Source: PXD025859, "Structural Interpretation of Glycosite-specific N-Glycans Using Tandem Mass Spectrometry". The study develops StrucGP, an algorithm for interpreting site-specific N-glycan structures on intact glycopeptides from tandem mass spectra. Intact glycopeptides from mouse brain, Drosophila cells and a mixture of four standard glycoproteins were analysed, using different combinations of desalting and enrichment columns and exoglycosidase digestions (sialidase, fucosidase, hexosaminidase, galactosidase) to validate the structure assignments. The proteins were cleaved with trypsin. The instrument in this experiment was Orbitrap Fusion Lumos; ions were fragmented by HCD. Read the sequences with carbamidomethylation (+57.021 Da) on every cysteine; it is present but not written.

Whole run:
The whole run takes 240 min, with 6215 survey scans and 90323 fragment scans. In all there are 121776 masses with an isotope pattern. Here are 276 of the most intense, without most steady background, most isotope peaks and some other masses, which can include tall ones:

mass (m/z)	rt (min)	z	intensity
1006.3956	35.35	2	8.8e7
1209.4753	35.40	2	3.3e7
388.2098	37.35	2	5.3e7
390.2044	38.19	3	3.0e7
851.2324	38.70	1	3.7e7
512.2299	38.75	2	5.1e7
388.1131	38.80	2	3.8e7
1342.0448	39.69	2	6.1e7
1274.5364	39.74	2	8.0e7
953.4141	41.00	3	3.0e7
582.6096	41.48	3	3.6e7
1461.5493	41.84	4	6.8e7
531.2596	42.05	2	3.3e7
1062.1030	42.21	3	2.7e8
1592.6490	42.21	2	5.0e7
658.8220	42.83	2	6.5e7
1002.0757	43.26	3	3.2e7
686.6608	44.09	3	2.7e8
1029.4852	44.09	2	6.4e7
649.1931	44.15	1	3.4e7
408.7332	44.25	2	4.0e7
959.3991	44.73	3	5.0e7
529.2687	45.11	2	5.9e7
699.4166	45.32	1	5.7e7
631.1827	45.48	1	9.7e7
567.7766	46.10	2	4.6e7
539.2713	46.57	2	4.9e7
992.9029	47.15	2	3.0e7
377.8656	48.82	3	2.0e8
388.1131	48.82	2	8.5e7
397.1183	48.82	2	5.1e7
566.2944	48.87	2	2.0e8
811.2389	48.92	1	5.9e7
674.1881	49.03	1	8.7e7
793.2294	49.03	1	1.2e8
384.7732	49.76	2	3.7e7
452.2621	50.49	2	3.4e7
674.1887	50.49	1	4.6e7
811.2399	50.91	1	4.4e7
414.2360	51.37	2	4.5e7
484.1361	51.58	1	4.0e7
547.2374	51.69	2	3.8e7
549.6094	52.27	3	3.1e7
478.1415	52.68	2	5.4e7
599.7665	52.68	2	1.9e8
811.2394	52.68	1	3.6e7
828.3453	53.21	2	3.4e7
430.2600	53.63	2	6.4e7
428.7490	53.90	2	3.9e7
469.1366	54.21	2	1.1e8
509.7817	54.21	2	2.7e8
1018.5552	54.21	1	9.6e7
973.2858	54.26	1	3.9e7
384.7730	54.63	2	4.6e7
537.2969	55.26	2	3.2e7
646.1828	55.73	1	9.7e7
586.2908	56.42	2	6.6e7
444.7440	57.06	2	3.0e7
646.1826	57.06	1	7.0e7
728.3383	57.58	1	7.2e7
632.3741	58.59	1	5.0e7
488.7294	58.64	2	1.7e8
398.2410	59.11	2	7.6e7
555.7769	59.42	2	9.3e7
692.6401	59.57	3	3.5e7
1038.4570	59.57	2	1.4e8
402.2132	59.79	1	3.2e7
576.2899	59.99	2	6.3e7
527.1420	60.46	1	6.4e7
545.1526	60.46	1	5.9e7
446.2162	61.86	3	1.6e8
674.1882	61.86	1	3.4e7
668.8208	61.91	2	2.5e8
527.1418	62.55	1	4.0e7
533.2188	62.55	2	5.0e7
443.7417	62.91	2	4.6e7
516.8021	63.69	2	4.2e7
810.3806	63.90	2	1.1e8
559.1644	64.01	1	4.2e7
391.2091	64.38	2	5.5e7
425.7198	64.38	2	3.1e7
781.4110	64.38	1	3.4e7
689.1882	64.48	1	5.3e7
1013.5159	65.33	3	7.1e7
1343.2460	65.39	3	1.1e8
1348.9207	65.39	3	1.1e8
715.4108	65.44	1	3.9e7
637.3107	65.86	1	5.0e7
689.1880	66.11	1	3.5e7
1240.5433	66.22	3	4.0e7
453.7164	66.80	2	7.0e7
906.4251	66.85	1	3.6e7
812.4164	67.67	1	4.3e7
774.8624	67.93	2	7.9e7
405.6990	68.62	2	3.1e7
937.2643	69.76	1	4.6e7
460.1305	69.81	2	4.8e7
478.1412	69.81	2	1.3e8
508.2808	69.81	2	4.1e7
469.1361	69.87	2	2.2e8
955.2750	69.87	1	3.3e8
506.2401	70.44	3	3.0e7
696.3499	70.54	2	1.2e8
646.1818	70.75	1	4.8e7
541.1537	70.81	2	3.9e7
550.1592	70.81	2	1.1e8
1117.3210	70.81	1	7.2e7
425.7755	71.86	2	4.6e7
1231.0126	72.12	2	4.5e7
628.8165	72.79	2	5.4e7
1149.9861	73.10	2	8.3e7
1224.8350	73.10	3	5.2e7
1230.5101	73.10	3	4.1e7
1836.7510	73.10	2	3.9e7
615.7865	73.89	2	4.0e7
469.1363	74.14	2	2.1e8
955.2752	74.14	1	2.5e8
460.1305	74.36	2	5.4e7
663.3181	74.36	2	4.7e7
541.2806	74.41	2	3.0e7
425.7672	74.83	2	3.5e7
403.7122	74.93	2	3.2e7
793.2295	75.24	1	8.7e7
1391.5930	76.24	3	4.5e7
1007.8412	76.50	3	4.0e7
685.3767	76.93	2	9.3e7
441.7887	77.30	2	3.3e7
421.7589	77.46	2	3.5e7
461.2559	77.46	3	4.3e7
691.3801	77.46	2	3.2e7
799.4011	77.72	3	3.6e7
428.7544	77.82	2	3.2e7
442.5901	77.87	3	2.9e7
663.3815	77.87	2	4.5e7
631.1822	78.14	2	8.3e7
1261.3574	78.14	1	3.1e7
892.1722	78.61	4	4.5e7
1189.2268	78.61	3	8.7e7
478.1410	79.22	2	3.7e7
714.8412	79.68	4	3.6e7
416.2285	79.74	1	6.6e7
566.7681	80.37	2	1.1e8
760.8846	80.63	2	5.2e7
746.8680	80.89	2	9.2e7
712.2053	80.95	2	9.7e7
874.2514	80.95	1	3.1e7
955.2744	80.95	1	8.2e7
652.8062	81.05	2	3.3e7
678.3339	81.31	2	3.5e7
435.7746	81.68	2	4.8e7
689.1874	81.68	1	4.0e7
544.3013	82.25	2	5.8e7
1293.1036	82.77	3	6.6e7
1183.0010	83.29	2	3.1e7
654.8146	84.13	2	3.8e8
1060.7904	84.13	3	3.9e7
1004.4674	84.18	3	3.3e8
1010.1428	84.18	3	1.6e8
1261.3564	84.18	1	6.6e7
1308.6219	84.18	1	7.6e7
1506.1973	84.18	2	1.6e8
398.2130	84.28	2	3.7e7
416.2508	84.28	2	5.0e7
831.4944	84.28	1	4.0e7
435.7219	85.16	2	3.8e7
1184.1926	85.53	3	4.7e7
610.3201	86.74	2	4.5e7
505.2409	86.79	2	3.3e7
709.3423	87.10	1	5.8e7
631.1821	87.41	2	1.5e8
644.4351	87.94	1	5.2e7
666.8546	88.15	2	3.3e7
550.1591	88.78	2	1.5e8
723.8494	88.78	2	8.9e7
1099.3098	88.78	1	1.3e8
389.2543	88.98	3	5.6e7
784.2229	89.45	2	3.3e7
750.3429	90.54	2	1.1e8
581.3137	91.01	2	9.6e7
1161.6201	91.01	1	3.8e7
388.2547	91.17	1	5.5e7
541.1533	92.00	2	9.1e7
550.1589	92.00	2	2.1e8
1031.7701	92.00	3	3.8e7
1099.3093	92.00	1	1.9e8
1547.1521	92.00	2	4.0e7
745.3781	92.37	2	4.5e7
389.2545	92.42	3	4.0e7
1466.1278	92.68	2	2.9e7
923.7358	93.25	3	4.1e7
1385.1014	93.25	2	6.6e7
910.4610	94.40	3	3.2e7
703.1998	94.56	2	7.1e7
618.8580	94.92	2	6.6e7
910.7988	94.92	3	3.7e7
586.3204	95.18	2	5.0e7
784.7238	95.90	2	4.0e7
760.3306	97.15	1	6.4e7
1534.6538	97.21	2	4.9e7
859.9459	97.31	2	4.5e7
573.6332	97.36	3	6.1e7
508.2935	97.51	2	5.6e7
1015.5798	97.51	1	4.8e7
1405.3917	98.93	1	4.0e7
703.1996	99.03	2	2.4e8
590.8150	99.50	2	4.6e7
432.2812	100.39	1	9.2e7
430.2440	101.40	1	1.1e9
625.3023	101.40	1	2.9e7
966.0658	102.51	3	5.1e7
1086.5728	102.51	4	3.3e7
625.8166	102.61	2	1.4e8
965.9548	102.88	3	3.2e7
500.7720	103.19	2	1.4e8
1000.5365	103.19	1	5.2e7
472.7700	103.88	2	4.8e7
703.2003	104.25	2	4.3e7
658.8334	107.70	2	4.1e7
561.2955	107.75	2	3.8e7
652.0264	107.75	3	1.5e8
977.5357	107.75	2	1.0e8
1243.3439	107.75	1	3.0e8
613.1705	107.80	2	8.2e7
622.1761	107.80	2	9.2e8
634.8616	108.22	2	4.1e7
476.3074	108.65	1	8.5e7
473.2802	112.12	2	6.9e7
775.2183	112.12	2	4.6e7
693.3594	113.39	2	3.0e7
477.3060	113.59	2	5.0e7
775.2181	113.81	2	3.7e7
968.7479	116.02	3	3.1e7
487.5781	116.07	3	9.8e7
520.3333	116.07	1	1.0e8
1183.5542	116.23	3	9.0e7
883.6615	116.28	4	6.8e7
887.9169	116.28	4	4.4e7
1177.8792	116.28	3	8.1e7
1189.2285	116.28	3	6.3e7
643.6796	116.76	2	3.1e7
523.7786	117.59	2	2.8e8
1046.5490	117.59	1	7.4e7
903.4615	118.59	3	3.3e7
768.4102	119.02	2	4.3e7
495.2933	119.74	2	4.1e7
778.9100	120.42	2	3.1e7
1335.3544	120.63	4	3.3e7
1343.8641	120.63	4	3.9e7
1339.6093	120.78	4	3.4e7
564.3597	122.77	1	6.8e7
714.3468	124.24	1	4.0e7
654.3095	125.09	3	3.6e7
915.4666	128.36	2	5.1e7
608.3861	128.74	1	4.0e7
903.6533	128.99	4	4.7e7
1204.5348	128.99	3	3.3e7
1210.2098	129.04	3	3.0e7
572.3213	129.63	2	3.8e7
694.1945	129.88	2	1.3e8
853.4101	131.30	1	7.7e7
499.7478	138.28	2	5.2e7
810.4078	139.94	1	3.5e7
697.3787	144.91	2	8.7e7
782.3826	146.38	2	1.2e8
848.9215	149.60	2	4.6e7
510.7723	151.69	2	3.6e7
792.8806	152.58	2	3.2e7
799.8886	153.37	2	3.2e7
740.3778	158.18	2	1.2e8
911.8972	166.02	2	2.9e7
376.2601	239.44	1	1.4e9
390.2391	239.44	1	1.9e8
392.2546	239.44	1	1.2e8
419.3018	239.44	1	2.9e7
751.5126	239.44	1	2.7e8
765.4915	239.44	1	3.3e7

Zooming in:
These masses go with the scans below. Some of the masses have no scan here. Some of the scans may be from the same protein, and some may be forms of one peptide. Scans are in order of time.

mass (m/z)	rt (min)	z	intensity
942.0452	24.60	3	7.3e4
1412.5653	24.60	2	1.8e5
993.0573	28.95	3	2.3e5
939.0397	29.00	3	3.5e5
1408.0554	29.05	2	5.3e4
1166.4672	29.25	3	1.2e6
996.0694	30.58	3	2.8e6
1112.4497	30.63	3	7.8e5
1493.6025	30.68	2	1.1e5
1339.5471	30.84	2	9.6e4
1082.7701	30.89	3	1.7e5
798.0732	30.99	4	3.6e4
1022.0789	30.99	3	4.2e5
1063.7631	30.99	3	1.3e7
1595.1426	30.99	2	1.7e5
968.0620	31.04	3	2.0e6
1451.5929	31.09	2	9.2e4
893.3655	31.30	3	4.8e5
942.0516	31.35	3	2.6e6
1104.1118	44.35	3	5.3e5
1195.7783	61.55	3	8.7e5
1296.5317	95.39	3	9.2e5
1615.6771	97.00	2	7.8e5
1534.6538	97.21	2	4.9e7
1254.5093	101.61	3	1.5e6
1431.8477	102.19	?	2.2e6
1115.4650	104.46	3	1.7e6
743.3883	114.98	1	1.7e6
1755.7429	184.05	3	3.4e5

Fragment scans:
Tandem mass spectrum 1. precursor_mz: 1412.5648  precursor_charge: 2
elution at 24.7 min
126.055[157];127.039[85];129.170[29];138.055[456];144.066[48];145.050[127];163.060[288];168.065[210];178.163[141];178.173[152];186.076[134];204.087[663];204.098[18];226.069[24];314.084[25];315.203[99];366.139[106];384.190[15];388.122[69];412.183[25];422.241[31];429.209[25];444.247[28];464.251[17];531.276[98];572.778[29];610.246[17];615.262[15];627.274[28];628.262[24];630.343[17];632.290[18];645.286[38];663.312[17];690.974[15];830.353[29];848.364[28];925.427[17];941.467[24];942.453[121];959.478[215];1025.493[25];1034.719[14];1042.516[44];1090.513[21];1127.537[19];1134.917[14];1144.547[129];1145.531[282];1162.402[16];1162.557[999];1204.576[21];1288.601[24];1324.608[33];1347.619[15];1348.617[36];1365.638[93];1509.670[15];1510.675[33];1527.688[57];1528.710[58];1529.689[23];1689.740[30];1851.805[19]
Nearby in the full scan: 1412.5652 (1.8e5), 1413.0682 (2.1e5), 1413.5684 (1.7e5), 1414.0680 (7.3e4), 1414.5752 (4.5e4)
Top hit: QSN(HexNAc2Hex9)VSEPAK (confidence 0.90)
Source protein: Apolipoprotein D (Apod, P51910)
Labelled peaks:
HexNAc fragment 138.055
HexNAc fragment 144.066
HexNAc-2H2O 168.065
HexNAc-H2O 186.076
HexNAc 204.087
y3 315.203
HexHexNAc 366.139
b4-17 412.183
b4 429.209
y4 444.247
y5 531.276
b6-18 627.274
b6-17 628.262
y6 630.343
b6 645.286
Y0 959.478
Y1 1162.557
Y2 1365.638
Y3 1527.688
Y4 1689.740
Y5 1851.805

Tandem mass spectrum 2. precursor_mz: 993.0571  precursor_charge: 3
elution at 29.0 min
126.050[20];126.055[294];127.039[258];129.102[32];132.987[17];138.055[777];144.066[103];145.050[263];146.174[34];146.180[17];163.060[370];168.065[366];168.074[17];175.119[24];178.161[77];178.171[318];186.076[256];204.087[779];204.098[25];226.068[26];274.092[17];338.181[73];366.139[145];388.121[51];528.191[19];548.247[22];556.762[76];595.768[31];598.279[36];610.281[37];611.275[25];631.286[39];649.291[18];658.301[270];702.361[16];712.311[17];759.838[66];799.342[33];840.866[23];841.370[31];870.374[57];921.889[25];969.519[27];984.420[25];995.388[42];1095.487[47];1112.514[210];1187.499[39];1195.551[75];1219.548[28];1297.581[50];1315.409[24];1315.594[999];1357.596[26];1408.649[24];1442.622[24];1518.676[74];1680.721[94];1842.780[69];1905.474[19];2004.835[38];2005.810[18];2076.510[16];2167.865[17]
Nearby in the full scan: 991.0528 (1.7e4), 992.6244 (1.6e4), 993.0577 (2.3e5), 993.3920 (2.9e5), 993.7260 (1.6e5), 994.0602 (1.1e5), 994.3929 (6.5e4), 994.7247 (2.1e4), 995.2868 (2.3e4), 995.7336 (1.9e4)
Top hit: KN(HexNAc2Hex9)ASNMEYR (confidence 0.90)
Source protein: Neuroplastin (Nptn, P97300)
Labelled peaks:
HexNAc fragment 138.055
HexNAc fragment 144.066
HexNAc-2H2O 168.065
y1 175.119
HexNAc-H2O 186.076
HexNAc 204.087
y2 338.181
HexHexNAc 366.139
Hex2HexNAc 528.191
Y0^2 556.762
Y1^2 658.301
y5 712.311
Y2^2 759.838
y6 799.342
Y3^2 840.866
Y3^2+i 841.370
y7 870.374
Y4^2 921.889
y8 984.420
Y0 1112.514
Y1 1315.594
Y2 1518.676
Y3 1680.721
Y4 1842.780
Y5 2004.835

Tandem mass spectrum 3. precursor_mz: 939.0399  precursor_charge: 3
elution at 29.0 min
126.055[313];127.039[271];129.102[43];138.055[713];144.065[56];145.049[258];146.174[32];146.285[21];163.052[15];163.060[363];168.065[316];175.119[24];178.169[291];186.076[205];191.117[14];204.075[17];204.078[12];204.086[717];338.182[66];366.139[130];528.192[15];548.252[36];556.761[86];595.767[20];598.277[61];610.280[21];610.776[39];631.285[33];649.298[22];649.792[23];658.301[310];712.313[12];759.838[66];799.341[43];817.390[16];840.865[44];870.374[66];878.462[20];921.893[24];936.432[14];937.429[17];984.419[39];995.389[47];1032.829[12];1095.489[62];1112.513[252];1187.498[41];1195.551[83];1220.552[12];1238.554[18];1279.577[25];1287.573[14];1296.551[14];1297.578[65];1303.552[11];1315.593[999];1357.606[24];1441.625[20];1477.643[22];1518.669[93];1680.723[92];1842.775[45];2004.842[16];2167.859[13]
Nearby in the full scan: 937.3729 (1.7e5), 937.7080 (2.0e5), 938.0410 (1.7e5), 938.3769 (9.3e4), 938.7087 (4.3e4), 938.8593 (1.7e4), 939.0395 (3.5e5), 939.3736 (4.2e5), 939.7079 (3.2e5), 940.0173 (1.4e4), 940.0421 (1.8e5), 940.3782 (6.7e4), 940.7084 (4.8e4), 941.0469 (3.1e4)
Top hit: KN(HexNAc2Hex8)ASNMEYR (confidence 0.90)
Source protein: Neuroplastin (Nptn, P97300)
Labelled peaks:
HexNAc fragment 138.055
HexNAc fragment 144.065
HexNAc-2H2O 168.065
y1 175.119
HexNAc-H2O 186.076
HexNAc 204.086
y2 338.182
HexHexNAc 366.139
Hex2HexNAc 528.192
Y0^2 556.761
Y1^2 658.301
y5 712.313
Y2^2 759.838
y6 799.341
Y3^2 840.865
y7 870.374
Y4^2 921.893
y8 984.419
Y0 1112.513
Y1 1315.593
Y2 1518.669
Y3 1680.723
Y4 1842.775
Y5 2004.842

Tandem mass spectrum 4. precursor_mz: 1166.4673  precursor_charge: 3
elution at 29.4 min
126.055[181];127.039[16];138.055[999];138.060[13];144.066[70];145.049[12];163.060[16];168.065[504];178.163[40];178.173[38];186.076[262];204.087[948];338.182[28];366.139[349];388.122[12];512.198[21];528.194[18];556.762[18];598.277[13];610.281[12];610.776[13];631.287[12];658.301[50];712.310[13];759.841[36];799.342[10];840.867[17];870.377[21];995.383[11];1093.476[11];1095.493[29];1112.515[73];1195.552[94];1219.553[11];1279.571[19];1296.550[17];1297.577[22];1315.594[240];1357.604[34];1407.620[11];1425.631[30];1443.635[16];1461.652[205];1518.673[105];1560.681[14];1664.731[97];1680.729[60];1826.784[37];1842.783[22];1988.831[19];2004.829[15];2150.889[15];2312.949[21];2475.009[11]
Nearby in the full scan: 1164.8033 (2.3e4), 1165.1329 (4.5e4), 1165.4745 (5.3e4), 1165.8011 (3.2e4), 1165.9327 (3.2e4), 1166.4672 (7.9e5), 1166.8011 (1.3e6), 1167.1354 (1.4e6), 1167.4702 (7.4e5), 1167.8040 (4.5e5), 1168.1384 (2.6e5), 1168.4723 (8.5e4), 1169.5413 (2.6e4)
Top hit: KNASNMEYR carrying about 2385 Da of N-glycan of unsettled composition (confidence 0.90)
Source protein: Neuroplastin (Nptn, P97300)
Labelled peaks:
HexNAc fragment 138.055
HexNAc fragment 144.066
HexNAc-2H2O 168.065
HexNAc-H2O 186.076
HexNAc 204.087
y2 338.182
HexHexNAc 366.139
HexHexNAcFuc 512.198
Hex2HexNAc 528.194
Y0^2 556.762
y4 598.277
Y1^2 658.301
y5 712.310
Y2^2 759.841
y6 799.342
Y3^2 840.867
y7 870.377
Y0 1112.515
Y1 1315.594
Y1+Fuc 1461.652
Y2 1518.673
Y2+Fuc 1664.731
Y3 1680.729
Y4 1842.783
Y5 2004.829

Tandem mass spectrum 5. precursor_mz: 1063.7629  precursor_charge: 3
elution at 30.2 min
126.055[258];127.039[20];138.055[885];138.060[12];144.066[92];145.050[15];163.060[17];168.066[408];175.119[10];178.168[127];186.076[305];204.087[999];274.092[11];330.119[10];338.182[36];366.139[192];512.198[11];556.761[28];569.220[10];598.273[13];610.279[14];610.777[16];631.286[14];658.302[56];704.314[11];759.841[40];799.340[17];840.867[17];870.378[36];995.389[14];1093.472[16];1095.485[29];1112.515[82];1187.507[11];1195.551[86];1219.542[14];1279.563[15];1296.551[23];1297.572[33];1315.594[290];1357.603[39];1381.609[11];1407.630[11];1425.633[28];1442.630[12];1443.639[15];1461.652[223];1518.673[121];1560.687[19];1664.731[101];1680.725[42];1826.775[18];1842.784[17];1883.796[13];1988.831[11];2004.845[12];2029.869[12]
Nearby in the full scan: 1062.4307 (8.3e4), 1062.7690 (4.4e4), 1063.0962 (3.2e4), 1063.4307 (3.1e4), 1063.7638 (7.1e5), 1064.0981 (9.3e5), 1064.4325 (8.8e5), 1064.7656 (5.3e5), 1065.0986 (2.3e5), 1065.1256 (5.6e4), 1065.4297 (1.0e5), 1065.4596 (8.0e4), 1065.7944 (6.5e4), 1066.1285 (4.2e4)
Top hit: KNASNMEYR, glycosylated (about 2077 Da of glycan, composition uncertain) (confidence 0.90)
Source protein: Neuroplastin (Nptn, P97300)
Labelled peaks:
HexNAc fragment 138.055
HexNAc fragment 144.066
HexNAc-2H2O 168.066
y1 175.119
HexNAc-H2O 186.076
HexNAc 204.087
y2 338.182
HexHexNAc 366.139
HexHexNAcFuc 512.198
Y0^2 556.761
Y1^2 658.302
Y2^2 759.841
y6 799.340
Y3^2 840.867
y7 870.378
Y0 1112.515
Y1 1315.594
Y1+Fuc 1461.652
Y2 1518.673
Y2+Fuc 1664.731
Y3 1680.725
Y4 1842.784
Y5 2004.845

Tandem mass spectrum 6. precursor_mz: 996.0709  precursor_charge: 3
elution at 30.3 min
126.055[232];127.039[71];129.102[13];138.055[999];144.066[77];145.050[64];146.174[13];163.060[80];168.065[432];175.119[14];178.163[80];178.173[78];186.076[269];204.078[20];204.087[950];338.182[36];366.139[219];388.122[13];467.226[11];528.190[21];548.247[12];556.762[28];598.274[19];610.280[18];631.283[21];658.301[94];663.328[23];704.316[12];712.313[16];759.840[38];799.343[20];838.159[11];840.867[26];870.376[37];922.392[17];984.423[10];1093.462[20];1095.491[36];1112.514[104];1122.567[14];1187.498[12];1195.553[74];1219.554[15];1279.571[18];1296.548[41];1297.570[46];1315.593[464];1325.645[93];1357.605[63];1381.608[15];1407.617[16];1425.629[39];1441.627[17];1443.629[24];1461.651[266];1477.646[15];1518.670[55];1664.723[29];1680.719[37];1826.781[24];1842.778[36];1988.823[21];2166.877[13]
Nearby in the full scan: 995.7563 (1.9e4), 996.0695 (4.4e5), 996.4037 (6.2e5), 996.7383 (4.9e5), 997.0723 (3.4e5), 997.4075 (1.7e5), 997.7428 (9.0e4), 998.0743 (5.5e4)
Top hit: KNASNMEYR plus an N-glycan near 1874 Da; its composition is open (confidence 0.90)
Source protein: Neuroplastin (Nptn, P97300)
Labelled peaks:
HexNAc fragment 138.055
HexNAc fragment 144.066
HexNAc-2H2O 168.065
y1 175.119
HexNAc-H2O 186.076
HexNAc 204.087
y2 338.182
HexHexNAc 366.139
y3 467.226
Hex2HexNAc 528.190
Y0^2 556.762
y4 598.274
Y1^2 658.301
y5 712.313
Y2^2 759.840
y6 799.343
Y3^2 840.867
y7 870.376
y8 984.423
Y0 1112.514
Y1 1315.593
Y1+Fuc 1461.651
Y2 1518.670
Y2+Fuc 1664.723
Y3 1680.719
Y4 1842.778

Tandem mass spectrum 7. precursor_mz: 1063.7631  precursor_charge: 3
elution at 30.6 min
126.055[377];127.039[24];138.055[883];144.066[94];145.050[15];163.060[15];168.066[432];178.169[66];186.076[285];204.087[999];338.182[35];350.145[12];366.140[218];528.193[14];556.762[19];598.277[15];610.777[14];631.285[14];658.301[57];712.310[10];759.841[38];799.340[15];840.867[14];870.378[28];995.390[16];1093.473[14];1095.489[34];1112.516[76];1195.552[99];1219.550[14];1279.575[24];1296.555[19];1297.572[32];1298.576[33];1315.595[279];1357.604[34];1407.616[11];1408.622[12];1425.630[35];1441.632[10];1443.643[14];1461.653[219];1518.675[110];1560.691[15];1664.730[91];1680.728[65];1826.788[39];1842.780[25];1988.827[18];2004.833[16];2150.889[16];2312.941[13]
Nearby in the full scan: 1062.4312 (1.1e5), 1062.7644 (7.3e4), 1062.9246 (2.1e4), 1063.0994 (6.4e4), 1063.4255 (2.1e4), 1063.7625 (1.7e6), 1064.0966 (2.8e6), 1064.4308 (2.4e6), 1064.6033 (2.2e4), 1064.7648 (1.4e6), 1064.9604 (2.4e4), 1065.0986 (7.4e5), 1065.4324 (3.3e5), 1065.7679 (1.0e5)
Top hit: KNASNMEYR plus an N-glycan near 2077 Da; its composition is open (confidence 0.90)
Source protein: Neuroplastin (Nptn, P97300)
Labelled peaks:
HexNAc fragment 138.055
HexNAc fragment 144.066
HexNAc-2H2O 168.066
HexNAc-H2O 186.076
HexNAc 204.087
y2 338.182
HexHexNAc 366.140
Hex2HexNAc 528.193
Y0^2 556.762
Y1^2 658.301
y5 712.310
Y2^2 759.841
y6 799.340
Y3^2 840.867
y7 870.378
Y0 1112.516
Y1 1315.595
Y1+Fuc 1461.653
Y2 1518.675
Y2+Fuc 1664.730
Y3 1680.728
Y4 1842.780
Y5 2004.833

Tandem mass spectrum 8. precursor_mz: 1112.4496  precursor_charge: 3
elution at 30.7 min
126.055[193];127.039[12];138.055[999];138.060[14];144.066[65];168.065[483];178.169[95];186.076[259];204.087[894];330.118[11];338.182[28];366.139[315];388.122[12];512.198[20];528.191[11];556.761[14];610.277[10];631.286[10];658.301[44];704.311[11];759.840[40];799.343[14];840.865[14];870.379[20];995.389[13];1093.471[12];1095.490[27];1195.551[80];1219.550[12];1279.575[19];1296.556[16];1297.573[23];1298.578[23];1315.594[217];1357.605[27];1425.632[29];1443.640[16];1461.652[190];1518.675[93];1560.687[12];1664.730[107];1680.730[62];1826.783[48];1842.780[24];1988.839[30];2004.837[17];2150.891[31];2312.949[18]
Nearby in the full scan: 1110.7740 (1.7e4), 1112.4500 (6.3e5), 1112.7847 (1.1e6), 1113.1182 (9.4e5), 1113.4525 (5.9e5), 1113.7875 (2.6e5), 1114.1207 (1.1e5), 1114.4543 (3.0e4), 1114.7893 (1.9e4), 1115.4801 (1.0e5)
Top hit: KNASNMEYR with an N-glycan of about 2223 Da, composition not settled (confidence 0.90)
Source protein: Neuroplastin (Nptn, P97300)
Labelled peaks:
HexNAc fragment 138.055
HexNAc fragment 144.066
HexNAc-2H2O 168.065
HexNAc-H2O 186.076
HexNAc 204.087
y2 338.182
HexHexNAc 366.139
HexHexNAcFuc 512.198
Hex2HexNAc 528.191
Y0^2 556.761
Y1^2 658.301
Y2^2 759.840
y6 799.343
Y3^2 840.865
y7 870.379
Y1 1315.594
Y1+Fuc 1461.652
Y2 1518.675
Y2+Fuc 1664.730
Y3 1680.730
Y4 1842.780
Y5 2004.837

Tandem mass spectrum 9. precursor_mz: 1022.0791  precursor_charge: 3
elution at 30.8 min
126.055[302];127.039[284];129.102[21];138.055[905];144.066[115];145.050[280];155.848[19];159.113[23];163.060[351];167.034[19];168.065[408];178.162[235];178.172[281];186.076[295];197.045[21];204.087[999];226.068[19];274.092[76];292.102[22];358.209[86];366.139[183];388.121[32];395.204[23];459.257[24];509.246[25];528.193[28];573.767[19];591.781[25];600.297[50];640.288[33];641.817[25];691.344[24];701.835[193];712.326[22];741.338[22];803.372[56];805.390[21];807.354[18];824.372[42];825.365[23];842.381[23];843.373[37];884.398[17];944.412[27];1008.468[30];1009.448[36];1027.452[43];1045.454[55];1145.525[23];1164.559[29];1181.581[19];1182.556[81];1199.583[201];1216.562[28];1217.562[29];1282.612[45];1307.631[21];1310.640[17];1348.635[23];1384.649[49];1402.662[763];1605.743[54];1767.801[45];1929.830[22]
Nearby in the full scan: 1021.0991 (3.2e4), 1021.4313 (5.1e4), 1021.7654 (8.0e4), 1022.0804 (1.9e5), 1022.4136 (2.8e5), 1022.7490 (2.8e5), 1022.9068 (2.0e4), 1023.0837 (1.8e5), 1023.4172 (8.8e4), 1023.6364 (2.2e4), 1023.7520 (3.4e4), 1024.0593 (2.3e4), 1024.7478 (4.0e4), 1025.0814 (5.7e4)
Top hit: SVAHNMTTPNK with an N-glycan of about 1865 Da, composition not settled (confidence 0.90)
Source protein: Gamma-aminobutyric acid receptor subunit alpha-3 (Gabra3, P26049)
Labelled peaks:
y1-18 129.102
HexNAc fragment 138.055
HexNAc fragment 144.066
a2 159.113
HexNAc-2H2O 168.065
HexNAc-H2O 186.076
HexNAc 204.087
y3 358.209
HexHexNAc 366.139
b4 395.204
y4 459.257
b5 509.246
Hex2HexNAc 528.193
Y0^2 600.297
b6 640.288
y6 691.344
Y1^2 701.835
b7 741.338
Y2^2 803.372
y7 805.390
b8-18 824.372
b8 842.381
Y3^2 884.398
Y0 1199.583
Y1 1402.662
Y2 1605.743
Y3 1767.801

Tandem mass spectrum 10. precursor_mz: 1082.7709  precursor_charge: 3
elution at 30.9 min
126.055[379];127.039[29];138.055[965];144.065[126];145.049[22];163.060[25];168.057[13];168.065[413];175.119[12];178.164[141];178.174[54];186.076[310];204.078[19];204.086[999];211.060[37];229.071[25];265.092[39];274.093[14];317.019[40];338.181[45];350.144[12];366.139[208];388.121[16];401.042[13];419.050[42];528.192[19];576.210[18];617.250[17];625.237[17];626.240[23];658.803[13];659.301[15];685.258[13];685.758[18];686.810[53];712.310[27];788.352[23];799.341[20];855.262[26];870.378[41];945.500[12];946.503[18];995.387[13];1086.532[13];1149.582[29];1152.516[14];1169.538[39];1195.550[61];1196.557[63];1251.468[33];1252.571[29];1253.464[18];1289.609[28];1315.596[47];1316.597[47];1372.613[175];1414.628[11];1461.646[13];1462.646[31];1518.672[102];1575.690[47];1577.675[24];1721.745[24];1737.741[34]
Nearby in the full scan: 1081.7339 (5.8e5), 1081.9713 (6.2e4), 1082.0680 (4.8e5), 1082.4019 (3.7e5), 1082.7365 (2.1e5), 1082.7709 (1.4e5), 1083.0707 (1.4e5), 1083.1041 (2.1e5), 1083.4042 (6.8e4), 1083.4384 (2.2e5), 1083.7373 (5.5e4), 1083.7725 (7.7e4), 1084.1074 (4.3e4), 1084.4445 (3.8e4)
Top hit: KN(HexNAc5Hex6Fuc1)ASNMEYR (confidence 0.90)
Source protein: Neuroplastin (Nptn, P97300)
Labelled peaks:
HexNAc fragment 138.055
HexNAc fragment 144.065
HexNAc-2H2O 168.065
y1 175.119
HexNAc-H2O 186.076
HexNAc 204.086
y2 338.181
HexHexNAc 366.139
Hex2HexNAc 528.192
y5 712.310
y6 799.341
y7 870.378
Y1 1315.596
Y1+i 1316.597
Y1+Fuc 1461.646
Y2 1518.672

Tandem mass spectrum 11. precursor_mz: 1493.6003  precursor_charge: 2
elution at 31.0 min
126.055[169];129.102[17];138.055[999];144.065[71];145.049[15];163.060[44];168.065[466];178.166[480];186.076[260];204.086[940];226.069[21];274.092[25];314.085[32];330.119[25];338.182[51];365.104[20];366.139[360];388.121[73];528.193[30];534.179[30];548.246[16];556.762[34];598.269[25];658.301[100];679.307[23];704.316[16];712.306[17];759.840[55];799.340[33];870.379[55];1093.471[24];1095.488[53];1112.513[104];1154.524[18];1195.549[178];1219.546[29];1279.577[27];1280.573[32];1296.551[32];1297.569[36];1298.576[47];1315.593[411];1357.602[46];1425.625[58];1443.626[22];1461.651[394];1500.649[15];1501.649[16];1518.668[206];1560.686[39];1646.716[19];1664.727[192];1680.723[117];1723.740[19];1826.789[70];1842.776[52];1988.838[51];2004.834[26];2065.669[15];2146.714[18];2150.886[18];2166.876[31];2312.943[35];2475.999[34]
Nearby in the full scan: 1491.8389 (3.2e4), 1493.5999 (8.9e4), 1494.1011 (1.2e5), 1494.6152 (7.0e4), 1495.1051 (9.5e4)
Top hit: KNASNMEYR, glycosylated (about 1874 Da of glycan, composition uncertain) (confidence 0.90)
Source protein: Neuroplastin (Nptn, P97300)
Labelled peaks:
HexNAc fragment 138.055
HexNAc fragment 144.065
HexNAc-2H2O 168.065
HexNAc-H2O 186.076
HexNAc 204.086
y2 338.182
HexHexNAc 366.139
Hex2HexNAc 528.193
Y0^2 556.762
y4 598.269
Y1^2 658.301
y5 712.306
Y2^2 759.840
y6 799.340
y7 870.379
Y0 1112.513
Y1 1315.593
Y1+Fuc 1461.651
Y2 1518.668
Y2+Fuc 1664.727
Y3 1680.723
Y4 1842.776
Y5 2004.834

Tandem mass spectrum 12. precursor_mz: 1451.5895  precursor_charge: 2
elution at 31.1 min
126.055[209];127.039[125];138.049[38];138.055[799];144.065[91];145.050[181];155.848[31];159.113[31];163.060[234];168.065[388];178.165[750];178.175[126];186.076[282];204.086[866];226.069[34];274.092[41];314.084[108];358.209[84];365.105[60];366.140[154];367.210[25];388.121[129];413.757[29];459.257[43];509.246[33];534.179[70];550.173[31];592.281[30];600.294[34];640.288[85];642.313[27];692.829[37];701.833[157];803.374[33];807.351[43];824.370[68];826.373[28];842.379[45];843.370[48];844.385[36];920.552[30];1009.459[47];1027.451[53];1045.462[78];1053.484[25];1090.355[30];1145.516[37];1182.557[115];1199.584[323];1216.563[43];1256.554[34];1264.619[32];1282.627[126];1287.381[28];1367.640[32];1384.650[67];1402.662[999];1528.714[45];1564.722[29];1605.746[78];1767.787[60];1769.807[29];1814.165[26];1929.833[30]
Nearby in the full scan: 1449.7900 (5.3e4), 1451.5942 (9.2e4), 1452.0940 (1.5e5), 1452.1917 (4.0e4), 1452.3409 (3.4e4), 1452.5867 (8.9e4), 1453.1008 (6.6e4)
Top hit: SVAHN(HexNAc2Hex8)MTTPNK (confidence 0.90)
Source protein: Gamma-aminobutyric acid receptor subunit alpha-3 (Gabra3, P26049)
Labelled peaks:
HexNAc fragment 138.055
HexNAc fragment 144.065
a2 159.113
HexNAc-2H2O 168.065
HexNAc-H2O 186.076
HexNAc 204.086
y3 358.209
HexHexNAc 366.140
y4 459.257
b5 509.246
Y0^2 600.294
b6 640.288
Y1^2 701.833
Y2^2 803.374
b8-18 824.370
b8 842.379
b10 1053.484
Y0 1199.584
Y1 1402.662
Y2 1605.746
Y3 1767.787
Y4 1929.833

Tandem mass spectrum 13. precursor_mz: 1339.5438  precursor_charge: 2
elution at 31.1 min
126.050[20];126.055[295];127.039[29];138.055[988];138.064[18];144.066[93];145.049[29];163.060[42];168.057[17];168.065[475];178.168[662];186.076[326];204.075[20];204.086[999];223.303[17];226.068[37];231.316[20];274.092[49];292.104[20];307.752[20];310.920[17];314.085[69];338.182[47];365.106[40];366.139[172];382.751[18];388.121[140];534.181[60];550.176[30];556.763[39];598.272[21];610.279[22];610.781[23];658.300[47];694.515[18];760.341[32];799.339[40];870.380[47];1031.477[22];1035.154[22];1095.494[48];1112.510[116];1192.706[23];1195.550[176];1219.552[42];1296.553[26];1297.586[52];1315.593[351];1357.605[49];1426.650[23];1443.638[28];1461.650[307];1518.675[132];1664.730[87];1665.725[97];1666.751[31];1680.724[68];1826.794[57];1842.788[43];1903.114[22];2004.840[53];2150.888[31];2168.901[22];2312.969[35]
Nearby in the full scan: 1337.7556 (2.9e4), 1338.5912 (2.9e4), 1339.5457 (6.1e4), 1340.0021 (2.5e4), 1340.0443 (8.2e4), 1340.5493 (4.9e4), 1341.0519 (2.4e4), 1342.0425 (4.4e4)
Top hit: KNASNMEYR with an N-glycan of about 1566 Da, composition not settled (confidence 0.90)
Source protein: Neuroplastin (Nptn, P97300)
Labelled peaks:
HexNAc fragment 138.055
HexNAc fragment 144.066
HexNAc-2H2O 168.065
HexNAc-H2O 186.076
HexNAc 204.086
y2 338.182
HexHexNAc 366.139
Y0^2 556.763
y4 598.272
Y1^2 658.300
y6 799.339
y7 870.380
Y0 1112.510
Y1 1315.593
Y1+Fuc 1461.650
Y2 1518.675
Y2+Fuc 1664.730
Y2+Fuc+i 1665.725
Y3 1680.724
Y4 1842.788
Y5 2004.840

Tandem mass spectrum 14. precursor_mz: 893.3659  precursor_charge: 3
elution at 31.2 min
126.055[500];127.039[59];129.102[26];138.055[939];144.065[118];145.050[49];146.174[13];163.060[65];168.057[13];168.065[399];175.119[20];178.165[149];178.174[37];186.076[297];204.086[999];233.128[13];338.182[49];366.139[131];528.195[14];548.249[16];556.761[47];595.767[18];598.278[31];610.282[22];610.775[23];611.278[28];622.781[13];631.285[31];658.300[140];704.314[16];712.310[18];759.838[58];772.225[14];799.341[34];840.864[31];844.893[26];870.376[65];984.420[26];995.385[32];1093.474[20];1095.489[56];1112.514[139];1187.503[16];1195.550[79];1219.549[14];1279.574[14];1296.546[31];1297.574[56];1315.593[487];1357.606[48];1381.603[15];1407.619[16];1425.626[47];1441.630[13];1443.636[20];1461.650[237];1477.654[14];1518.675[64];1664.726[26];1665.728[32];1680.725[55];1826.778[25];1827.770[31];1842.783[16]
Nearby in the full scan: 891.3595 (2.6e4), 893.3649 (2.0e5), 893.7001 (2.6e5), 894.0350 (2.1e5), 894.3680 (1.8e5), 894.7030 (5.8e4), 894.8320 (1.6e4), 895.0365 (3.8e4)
Top hit: KN(HexNAc3Hex5Fuc1)ASNMEYR (confidence 0.90)
Source protein: Neuroplastin (Nptn, P97300)
Labelled peaks:
HexNAc fragment 138.055
HexNAc fragment 144.065
HexNAc-2H2O 168.065
y1 175.119
HexNAc-H2O 186.076
HexNAc 204.086
y2 338.182
HexHexNAc 366.139
Hex2HexNAc 528.195
Y0^2 556.761
Y1^2 658.300
y5 712.310
Y2^2 759.838
y6 799.341
Y3^2 840.864
y7 870.376
y8 984.420
Y0 1112.514
Y1 1315.593
Y1+Fuc 1461.650
Y2 1518.675
Y2+Fuc 1664.726
Y2+Fuc+i 1665.728
Y3 1680.725
Y4 1842.783

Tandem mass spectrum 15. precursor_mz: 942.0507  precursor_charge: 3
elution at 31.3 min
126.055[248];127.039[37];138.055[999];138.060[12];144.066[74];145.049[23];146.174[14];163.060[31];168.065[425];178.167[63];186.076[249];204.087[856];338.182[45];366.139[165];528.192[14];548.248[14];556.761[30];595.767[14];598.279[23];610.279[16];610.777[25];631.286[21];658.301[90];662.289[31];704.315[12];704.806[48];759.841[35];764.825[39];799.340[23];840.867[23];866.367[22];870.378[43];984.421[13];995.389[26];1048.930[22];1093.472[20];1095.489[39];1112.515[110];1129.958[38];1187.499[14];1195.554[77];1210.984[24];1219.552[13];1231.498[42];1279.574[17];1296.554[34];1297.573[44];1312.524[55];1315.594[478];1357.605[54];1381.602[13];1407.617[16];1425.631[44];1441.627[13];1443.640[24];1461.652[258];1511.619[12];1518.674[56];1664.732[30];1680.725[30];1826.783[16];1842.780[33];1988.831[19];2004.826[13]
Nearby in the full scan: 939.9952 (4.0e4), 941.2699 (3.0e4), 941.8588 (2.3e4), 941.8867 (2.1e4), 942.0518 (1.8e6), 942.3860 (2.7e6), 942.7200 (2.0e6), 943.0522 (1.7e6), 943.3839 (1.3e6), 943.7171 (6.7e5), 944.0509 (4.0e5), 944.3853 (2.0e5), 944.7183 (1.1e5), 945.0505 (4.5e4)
Top hit: KNASNMEYR plus an N-glycan near 1712 Da; its composition is open (confidence 0.90)
Source protein: Neuroplastin (Nptn, P97300)
Labelled peaks:
HexNAc fragment 138.055
HexNAc fragment 144.066
HexNAc-2H2O 168.065
HexNAc-H2O 186.076
HexNAc 204.087
y2 338.182
HexHexNAc 366.139
Hex2HexNAc 528.192
Y0^2 556.761
Y1^2 658.301
Y2^2 759.841
y6 799.340
Y3^2 840.867
y7 870.378
y8 984.421
Y0 1112.515
Y1 1315.594
Y1+Fuc 1461.652
Y2 1518.674
Y2+Fuc 1664.732
Y3 1680.725
Y4 1842.780
Y5 2004.826

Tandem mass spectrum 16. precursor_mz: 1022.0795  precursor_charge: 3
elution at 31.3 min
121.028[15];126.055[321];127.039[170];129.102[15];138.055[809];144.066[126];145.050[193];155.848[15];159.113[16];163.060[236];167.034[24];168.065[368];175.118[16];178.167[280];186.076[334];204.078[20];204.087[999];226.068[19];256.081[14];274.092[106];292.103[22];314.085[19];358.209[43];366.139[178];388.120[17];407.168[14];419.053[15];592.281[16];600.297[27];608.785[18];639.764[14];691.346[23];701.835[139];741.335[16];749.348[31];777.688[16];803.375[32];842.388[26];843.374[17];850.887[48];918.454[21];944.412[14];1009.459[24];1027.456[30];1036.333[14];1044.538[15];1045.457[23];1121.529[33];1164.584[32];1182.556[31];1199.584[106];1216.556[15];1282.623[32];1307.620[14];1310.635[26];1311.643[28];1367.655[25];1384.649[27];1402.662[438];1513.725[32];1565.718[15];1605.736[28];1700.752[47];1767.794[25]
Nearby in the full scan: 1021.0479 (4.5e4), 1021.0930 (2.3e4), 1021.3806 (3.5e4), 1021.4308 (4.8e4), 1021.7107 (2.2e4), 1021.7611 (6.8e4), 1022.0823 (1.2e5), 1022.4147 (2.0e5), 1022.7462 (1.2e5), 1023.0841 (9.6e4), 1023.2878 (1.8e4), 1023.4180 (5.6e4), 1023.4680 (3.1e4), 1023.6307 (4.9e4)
Top hit: SVAHNMTTPNK plus an N-glycan near 1865 Da; its composition is open (confidence 0.90)
Source protein: Gamma-aminobutyric acid receptor subunit alpha-3 (Gabra3, P26049)
Labelled peaks:
y1-18 129.102
HexNAc fragment 138.055
HexNAc fragment 144.066
a2 159.113
HexNAc-2H2O 168.065
HexNAc-H2O 186.076
HexNAc 204.087
y3 358.209
HexHexNAc 366.139
Y0^2 600.297
y6 691.346
Y1^2 701.835
b7 741.335
Y2^2 803.375
b8 842.388
Y0 1199.584
Y1 1402.662
Y2 1605.736
Y3 1767.794

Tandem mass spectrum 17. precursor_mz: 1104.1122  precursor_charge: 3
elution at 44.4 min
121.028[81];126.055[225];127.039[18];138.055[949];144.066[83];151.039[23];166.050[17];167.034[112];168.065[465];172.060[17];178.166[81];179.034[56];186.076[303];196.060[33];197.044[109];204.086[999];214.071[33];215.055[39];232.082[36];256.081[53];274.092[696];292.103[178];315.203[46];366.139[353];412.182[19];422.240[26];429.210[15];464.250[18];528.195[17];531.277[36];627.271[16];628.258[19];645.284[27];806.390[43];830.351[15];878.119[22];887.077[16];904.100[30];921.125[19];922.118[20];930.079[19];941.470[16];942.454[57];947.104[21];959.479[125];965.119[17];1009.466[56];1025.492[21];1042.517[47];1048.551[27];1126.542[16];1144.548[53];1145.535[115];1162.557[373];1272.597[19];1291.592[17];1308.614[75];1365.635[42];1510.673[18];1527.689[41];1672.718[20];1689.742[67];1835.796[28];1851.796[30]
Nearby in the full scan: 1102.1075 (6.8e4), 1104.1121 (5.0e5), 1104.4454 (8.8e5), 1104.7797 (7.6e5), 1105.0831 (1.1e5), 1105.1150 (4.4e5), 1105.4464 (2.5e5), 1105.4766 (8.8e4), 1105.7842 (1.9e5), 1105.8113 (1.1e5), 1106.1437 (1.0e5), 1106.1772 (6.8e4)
Top hit: QSN(HexNAc4Hex5Fuc1NeuAc2)VSEPAK (confidence 0.90)
Source protein: Apolipoprotein D (Apod, P51910)
Labelled peaks:
HexNAc fragment 138.055
HexNAc fragment 144.066
HexNAc-2H2O 168.065
HexNAc-H2O 186.076
HexNAc 204.086
NeuAc-H2O 274.092
NeuAc 292.103
y3 315.203
HexHexNAc 366.139
b4-17 412.182
b4 429.210
Hex2HexNAc 528.195
y5 531.277
b6-18 627.271
b6-17 628.258
b6 645.284
Y0 959.479
Y1 1162.557
Y1+Fuc 1308.614
Y2 1365.635
Y3 1527.689
Y4 1689.742
Y5 1851.796

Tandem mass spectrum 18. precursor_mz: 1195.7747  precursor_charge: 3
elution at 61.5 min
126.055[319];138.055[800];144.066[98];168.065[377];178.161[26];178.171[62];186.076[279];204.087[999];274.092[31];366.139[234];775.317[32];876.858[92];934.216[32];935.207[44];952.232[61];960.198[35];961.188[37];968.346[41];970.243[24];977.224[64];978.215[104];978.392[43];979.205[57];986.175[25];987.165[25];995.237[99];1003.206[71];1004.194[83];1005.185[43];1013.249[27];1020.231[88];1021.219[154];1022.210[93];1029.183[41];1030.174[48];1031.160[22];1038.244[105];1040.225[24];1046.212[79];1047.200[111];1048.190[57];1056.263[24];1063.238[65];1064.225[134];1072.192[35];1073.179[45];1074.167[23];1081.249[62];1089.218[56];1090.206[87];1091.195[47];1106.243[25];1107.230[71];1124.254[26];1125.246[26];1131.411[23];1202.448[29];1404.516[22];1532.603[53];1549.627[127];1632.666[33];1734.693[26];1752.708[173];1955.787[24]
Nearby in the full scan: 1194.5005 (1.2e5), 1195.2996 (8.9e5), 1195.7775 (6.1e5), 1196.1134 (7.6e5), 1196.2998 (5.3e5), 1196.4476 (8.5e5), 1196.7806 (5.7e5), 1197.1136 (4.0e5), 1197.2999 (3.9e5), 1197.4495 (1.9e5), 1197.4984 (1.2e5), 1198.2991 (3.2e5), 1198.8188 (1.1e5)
Top hit: none found

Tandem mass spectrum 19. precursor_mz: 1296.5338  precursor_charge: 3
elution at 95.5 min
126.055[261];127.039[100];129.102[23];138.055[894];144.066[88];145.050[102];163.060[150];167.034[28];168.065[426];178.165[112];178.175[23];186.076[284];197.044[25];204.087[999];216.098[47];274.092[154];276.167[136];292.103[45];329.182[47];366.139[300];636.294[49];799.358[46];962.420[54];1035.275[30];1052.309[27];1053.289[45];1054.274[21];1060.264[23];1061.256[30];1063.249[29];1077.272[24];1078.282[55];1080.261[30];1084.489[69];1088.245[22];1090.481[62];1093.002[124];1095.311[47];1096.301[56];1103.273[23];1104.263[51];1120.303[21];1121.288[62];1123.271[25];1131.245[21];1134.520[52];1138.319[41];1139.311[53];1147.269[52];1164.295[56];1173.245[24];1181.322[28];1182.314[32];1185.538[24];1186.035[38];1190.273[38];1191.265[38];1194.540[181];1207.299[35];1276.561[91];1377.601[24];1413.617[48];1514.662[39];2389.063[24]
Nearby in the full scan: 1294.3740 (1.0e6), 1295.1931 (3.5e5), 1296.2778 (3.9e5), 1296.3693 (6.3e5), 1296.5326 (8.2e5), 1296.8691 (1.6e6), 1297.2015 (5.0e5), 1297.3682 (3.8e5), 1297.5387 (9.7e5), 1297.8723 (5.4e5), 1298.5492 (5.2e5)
Top hit: SQLVNETHWQYYGTSDTR carrying about 1703 Da of N-glycan of unsettled composition (confidence 0.90)
Source protein: Sushi domain-containing protein 2 (Susd2, Q9DBX3)
Labelled peaks:
HexNAc fragment 138.055
HexNAc fragment 144.066
HexNAc-2H2O 168.065
HexNAc-H2O 186.076
HexNAc 204.087
b2 216.098
y2 276.167
b3 329.182
HexHexNAc 366.139
y6 636.294
y7 799.358
y8 962.420
y9 1090.481
Y0^2 1093.002
Y1^2 1194.540
y10 1276.561
y11 1413.617
y12 1514.662

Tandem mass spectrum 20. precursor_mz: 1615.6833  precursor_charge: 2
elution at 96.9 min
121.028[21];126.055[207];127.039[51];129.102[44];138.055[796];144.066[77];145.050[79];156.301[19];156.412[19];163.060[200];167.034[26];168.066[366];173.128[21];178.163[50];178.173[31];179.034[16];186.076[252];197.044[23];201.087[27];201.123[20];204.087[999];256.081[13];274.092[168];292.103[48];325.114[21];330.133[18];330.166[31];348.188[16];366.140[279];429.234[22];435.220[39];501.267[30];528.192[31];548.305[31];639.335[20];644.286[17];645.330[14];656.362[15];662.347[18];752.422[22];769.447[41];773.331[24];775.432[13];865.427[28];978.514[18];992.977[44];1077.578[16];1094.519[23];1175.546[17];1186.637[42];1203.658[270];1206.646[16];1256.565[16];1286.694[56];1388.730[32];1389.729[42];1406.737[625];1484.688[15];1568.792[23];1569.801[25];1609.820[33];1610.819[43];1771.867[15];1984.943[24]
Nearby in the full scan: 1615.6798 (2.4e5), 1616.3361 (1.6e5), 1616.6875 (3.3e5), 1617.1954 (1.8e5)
Top hit: SLEVLNLSSNK, glycosylated (about 2027 Da of glycan, composition uncertain) (confidence 0.90)
Source protein: Oligodendrocyte-myelin glycoprotein (Omg, Q63912)
Labelled peaks:
y1-18 129.102
HexNAc fragment 138.055
HexNAc fragment 144.066
HexNAc-2H2O 168.066
a2 173.128
HexNAc-H2O 186.076
b2 201.123
HexNAc 204.087
b3 330.166
y3 348.188
HexHexNAc 366.140
b4 429.234
y4 435.220
Hex2HexNAc 528.192
y5 548.305
b6-17 639.335
b6 656.362
y6 662.347
b7-17 752.422
b7 769.447
y7 775.432
Y0 1203.658
Y1 1406.737
Y2 1609.820
Y2+i 1610.819
Y3 1771.867

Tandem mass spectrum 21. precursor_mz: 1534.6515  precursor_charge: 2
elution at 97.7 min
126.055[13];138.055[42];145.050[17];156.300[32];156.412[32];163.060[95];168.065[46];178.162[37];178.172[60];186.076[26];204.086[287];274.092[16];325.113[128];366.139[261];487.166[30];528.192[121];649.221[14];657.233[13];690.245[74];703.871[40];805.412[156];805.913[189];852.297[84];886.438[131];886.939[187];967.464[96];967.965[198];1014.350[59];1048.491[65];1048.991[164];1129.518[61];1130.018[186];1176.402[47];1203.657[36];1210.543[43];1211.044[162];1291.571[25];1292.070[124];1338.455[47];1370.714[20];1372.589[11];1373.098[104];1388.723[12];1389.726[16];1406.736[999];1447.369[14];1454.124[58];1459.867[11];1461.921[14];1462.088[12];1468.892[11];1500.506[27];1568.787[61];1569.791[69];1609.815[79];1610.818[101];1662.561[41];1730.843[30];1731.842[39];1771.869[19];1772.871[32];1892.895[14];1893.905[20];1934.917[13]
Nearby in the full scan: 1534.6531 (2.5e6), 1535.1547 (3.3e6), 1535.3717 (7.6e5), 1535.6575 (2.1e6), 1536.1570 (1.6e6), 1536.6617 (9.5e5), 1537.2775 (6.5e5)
Top hit: no reliable match

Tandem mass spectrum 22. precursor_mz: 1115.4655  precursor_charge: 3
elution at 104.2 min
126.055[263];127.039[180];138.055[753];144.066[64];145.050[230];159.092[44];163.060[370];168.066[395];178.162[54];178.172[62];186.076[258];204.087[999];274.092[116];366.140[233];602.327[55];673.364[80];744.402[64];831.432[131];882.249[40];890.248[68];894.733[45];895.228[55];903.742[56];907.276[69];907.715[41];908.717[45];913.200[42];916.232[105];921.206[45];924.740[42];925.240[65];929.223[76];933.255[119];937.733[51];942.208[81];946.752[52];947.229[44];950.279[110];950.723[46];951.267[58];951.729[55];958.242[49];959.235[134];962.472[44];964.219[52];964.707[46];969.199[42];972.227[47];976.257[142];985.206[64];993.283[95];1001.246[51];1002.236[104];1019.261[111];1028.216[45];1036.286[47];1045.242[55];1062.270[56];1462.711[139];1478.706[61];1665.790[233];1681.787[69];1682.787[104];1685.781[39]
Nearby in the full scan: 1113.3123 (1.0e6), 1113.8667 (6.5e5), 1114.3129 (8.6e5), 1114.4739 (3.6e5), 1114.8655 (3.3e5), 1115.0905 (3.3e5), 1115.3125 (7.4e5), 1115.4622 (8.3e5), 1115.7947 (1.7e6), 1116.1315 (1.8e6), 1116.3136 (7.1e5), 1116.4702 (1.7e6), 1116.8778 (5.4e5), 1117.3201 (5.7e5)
Top hit: SLWNMSAANNNIK, glycosylated (about 1882 Da of glycan, composition uncertain) (confidence 0.90)
Source protein: Oligodendrocyte-myelin glycoprotein (Omg, Q63912)
Labelled peaks:
HexNAc fragment 138.055
HexNAc fragment 144.066
imm(W) 159.092
HexNAc-2H2O 168.066
HexNAc-H2O 186.076
HexNAc 204.087
NeuAc-H2O 274.092
HexHexNAc 366.140
y5 602.327
y6 673.364
y7 744.402
y8 831.432
y9 962.472
Y0 1462.711
Y1 1665.790

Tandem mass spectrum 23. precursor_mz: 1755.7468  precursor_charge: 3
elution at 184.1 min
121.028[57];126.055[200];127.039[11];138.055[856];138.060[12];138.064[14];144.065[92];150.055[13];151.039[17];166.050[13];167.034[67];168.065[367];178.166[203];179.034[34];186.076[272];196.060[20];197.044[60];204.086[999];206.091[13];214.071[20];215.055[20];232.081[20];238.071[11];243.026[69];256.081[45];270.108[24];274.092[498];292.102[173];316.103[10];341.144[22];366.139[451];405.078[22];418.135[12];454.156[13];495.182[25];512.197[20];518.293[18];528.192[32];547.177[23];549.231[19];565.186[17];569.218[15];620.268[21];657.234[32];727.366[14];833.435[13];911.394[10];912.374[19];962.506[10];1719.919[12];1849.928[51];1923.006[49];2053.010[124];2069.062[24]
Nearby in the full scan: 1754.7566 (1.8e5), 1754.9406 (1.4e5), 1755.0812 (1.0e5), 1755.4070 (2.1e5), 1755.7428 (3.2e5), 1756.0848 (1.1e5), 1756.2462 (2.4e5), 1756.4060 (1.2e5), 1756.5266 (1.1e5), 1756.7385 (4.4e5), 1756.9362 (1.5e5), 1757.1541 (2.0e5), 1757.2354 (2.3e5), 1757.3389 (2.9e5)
Top hit: none found

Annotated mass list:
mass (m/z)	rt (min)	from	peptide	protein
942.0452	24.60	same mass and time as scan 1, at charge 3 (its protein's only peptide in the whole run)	QSN(HexNAc2Hex9)VSEPAK	Apod (rests on one peptide)
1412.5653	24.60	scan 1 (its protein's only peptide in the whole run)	QSN(HexNAc2Hex9)VSEPAK	Apod (rests on one peptide)
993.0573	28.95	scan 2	KN(HexNAc2Hex9)ASNMEYR	Nptn
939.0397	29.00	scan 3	KN(HexNAc2Hex8)ASNMEYR	Nptn
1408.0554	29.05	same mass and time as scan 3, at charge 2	KN(HexNAc2Hex8)ASNMEYR	Nptn
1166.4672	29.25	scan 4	KNASNMEYR, glycosylated (about 2385 Da of glycan, composition uncertain)	Nptn
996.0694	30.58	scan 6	KNASNMEYR carrying about 1874 Da of N-glycan of unsettled composition	Nptn
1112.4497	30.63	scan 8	KNASNMEYR, glycosylated (about 2223 Da of glycan, composition uncertain)	Nptn
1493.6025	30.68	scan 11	KNASNMEYR, glycosylated (about 1874 Da of glycan, composition uncertain)	Nptn
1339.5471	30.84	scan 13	KNASNMEYR with an N-glycan of about 1566 Da, composition not settled	Nptn
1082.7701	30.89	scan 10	KN(HexNAc5Hex6Fuc1)ASNMEYR	Nptn
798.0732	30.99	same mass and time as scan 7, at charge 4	KNASNMEYR carrying about 2077 Da of N-glycan of unsettled composition	Nptn
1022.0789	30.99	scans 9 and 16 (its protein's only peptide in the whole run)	SVAHNMTTPNK with an N-glycan of about 1865 Da, composition not settled	Gabra3 (rests on one peptide)
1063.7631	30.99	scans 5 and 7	KNASNMEYR carrying about 2077 Da of N-glycan of unsettled composition	Nptn
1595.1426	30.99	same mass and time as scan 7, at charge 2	KNASNMEYR carrying about 2077 Da of N-glycan of unsettled composition	Nptn
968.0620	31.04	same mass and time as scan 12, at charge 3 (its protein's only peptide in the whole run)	SVAHN(HexNAc2Hex8)MTTPNK	Gabra3 (rests on one peptide)
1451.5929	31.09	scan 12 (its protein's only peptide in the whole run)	SVAHN(HexNAc2Hex8)MTTPNK	Gabra3 (rests on one peptide)
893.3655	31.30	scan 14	KN(HexNAc3Hex5Fuc1)ASNMEYR	Nptn
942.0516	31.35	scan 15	KNASNMEYR carrying about 1712 Da of N-glycan of unsettled composition	Nptn
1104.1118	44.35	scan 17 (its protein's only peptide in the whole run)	QSN(HexNAc4Hex5Fuc1NeuAc2)VSEPAK	Apod (rests on one peptide)
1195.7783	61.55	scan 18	no label	-
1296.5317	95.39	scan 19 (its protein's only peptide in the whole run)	SQLVNETHWQYYGTSDTR, glycosylated (about 1703 Da of glycan, composition uncertain)	Susd2 (rests on one peptide)
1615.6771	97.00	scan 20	SLEVLNLSSNK plus an N-glycan near 2027 Da; its composition is open	Omg
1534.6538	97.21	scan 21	no label	-
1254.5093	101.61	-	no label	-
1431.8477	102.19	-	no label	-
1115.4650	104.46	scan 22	SLWNMSAANNNIK plus an N-glycan near 1882 Da; its composition is open	Omg
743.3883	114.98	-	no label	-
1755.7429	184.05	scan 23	no label	-

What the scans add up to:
- Scans 20 and 22: 2 peptides of Oligodendrocyte-myelin glycoprotein (Omg, Q63912). These scans cover residues 100-112 and 147-157 of its 440 residues.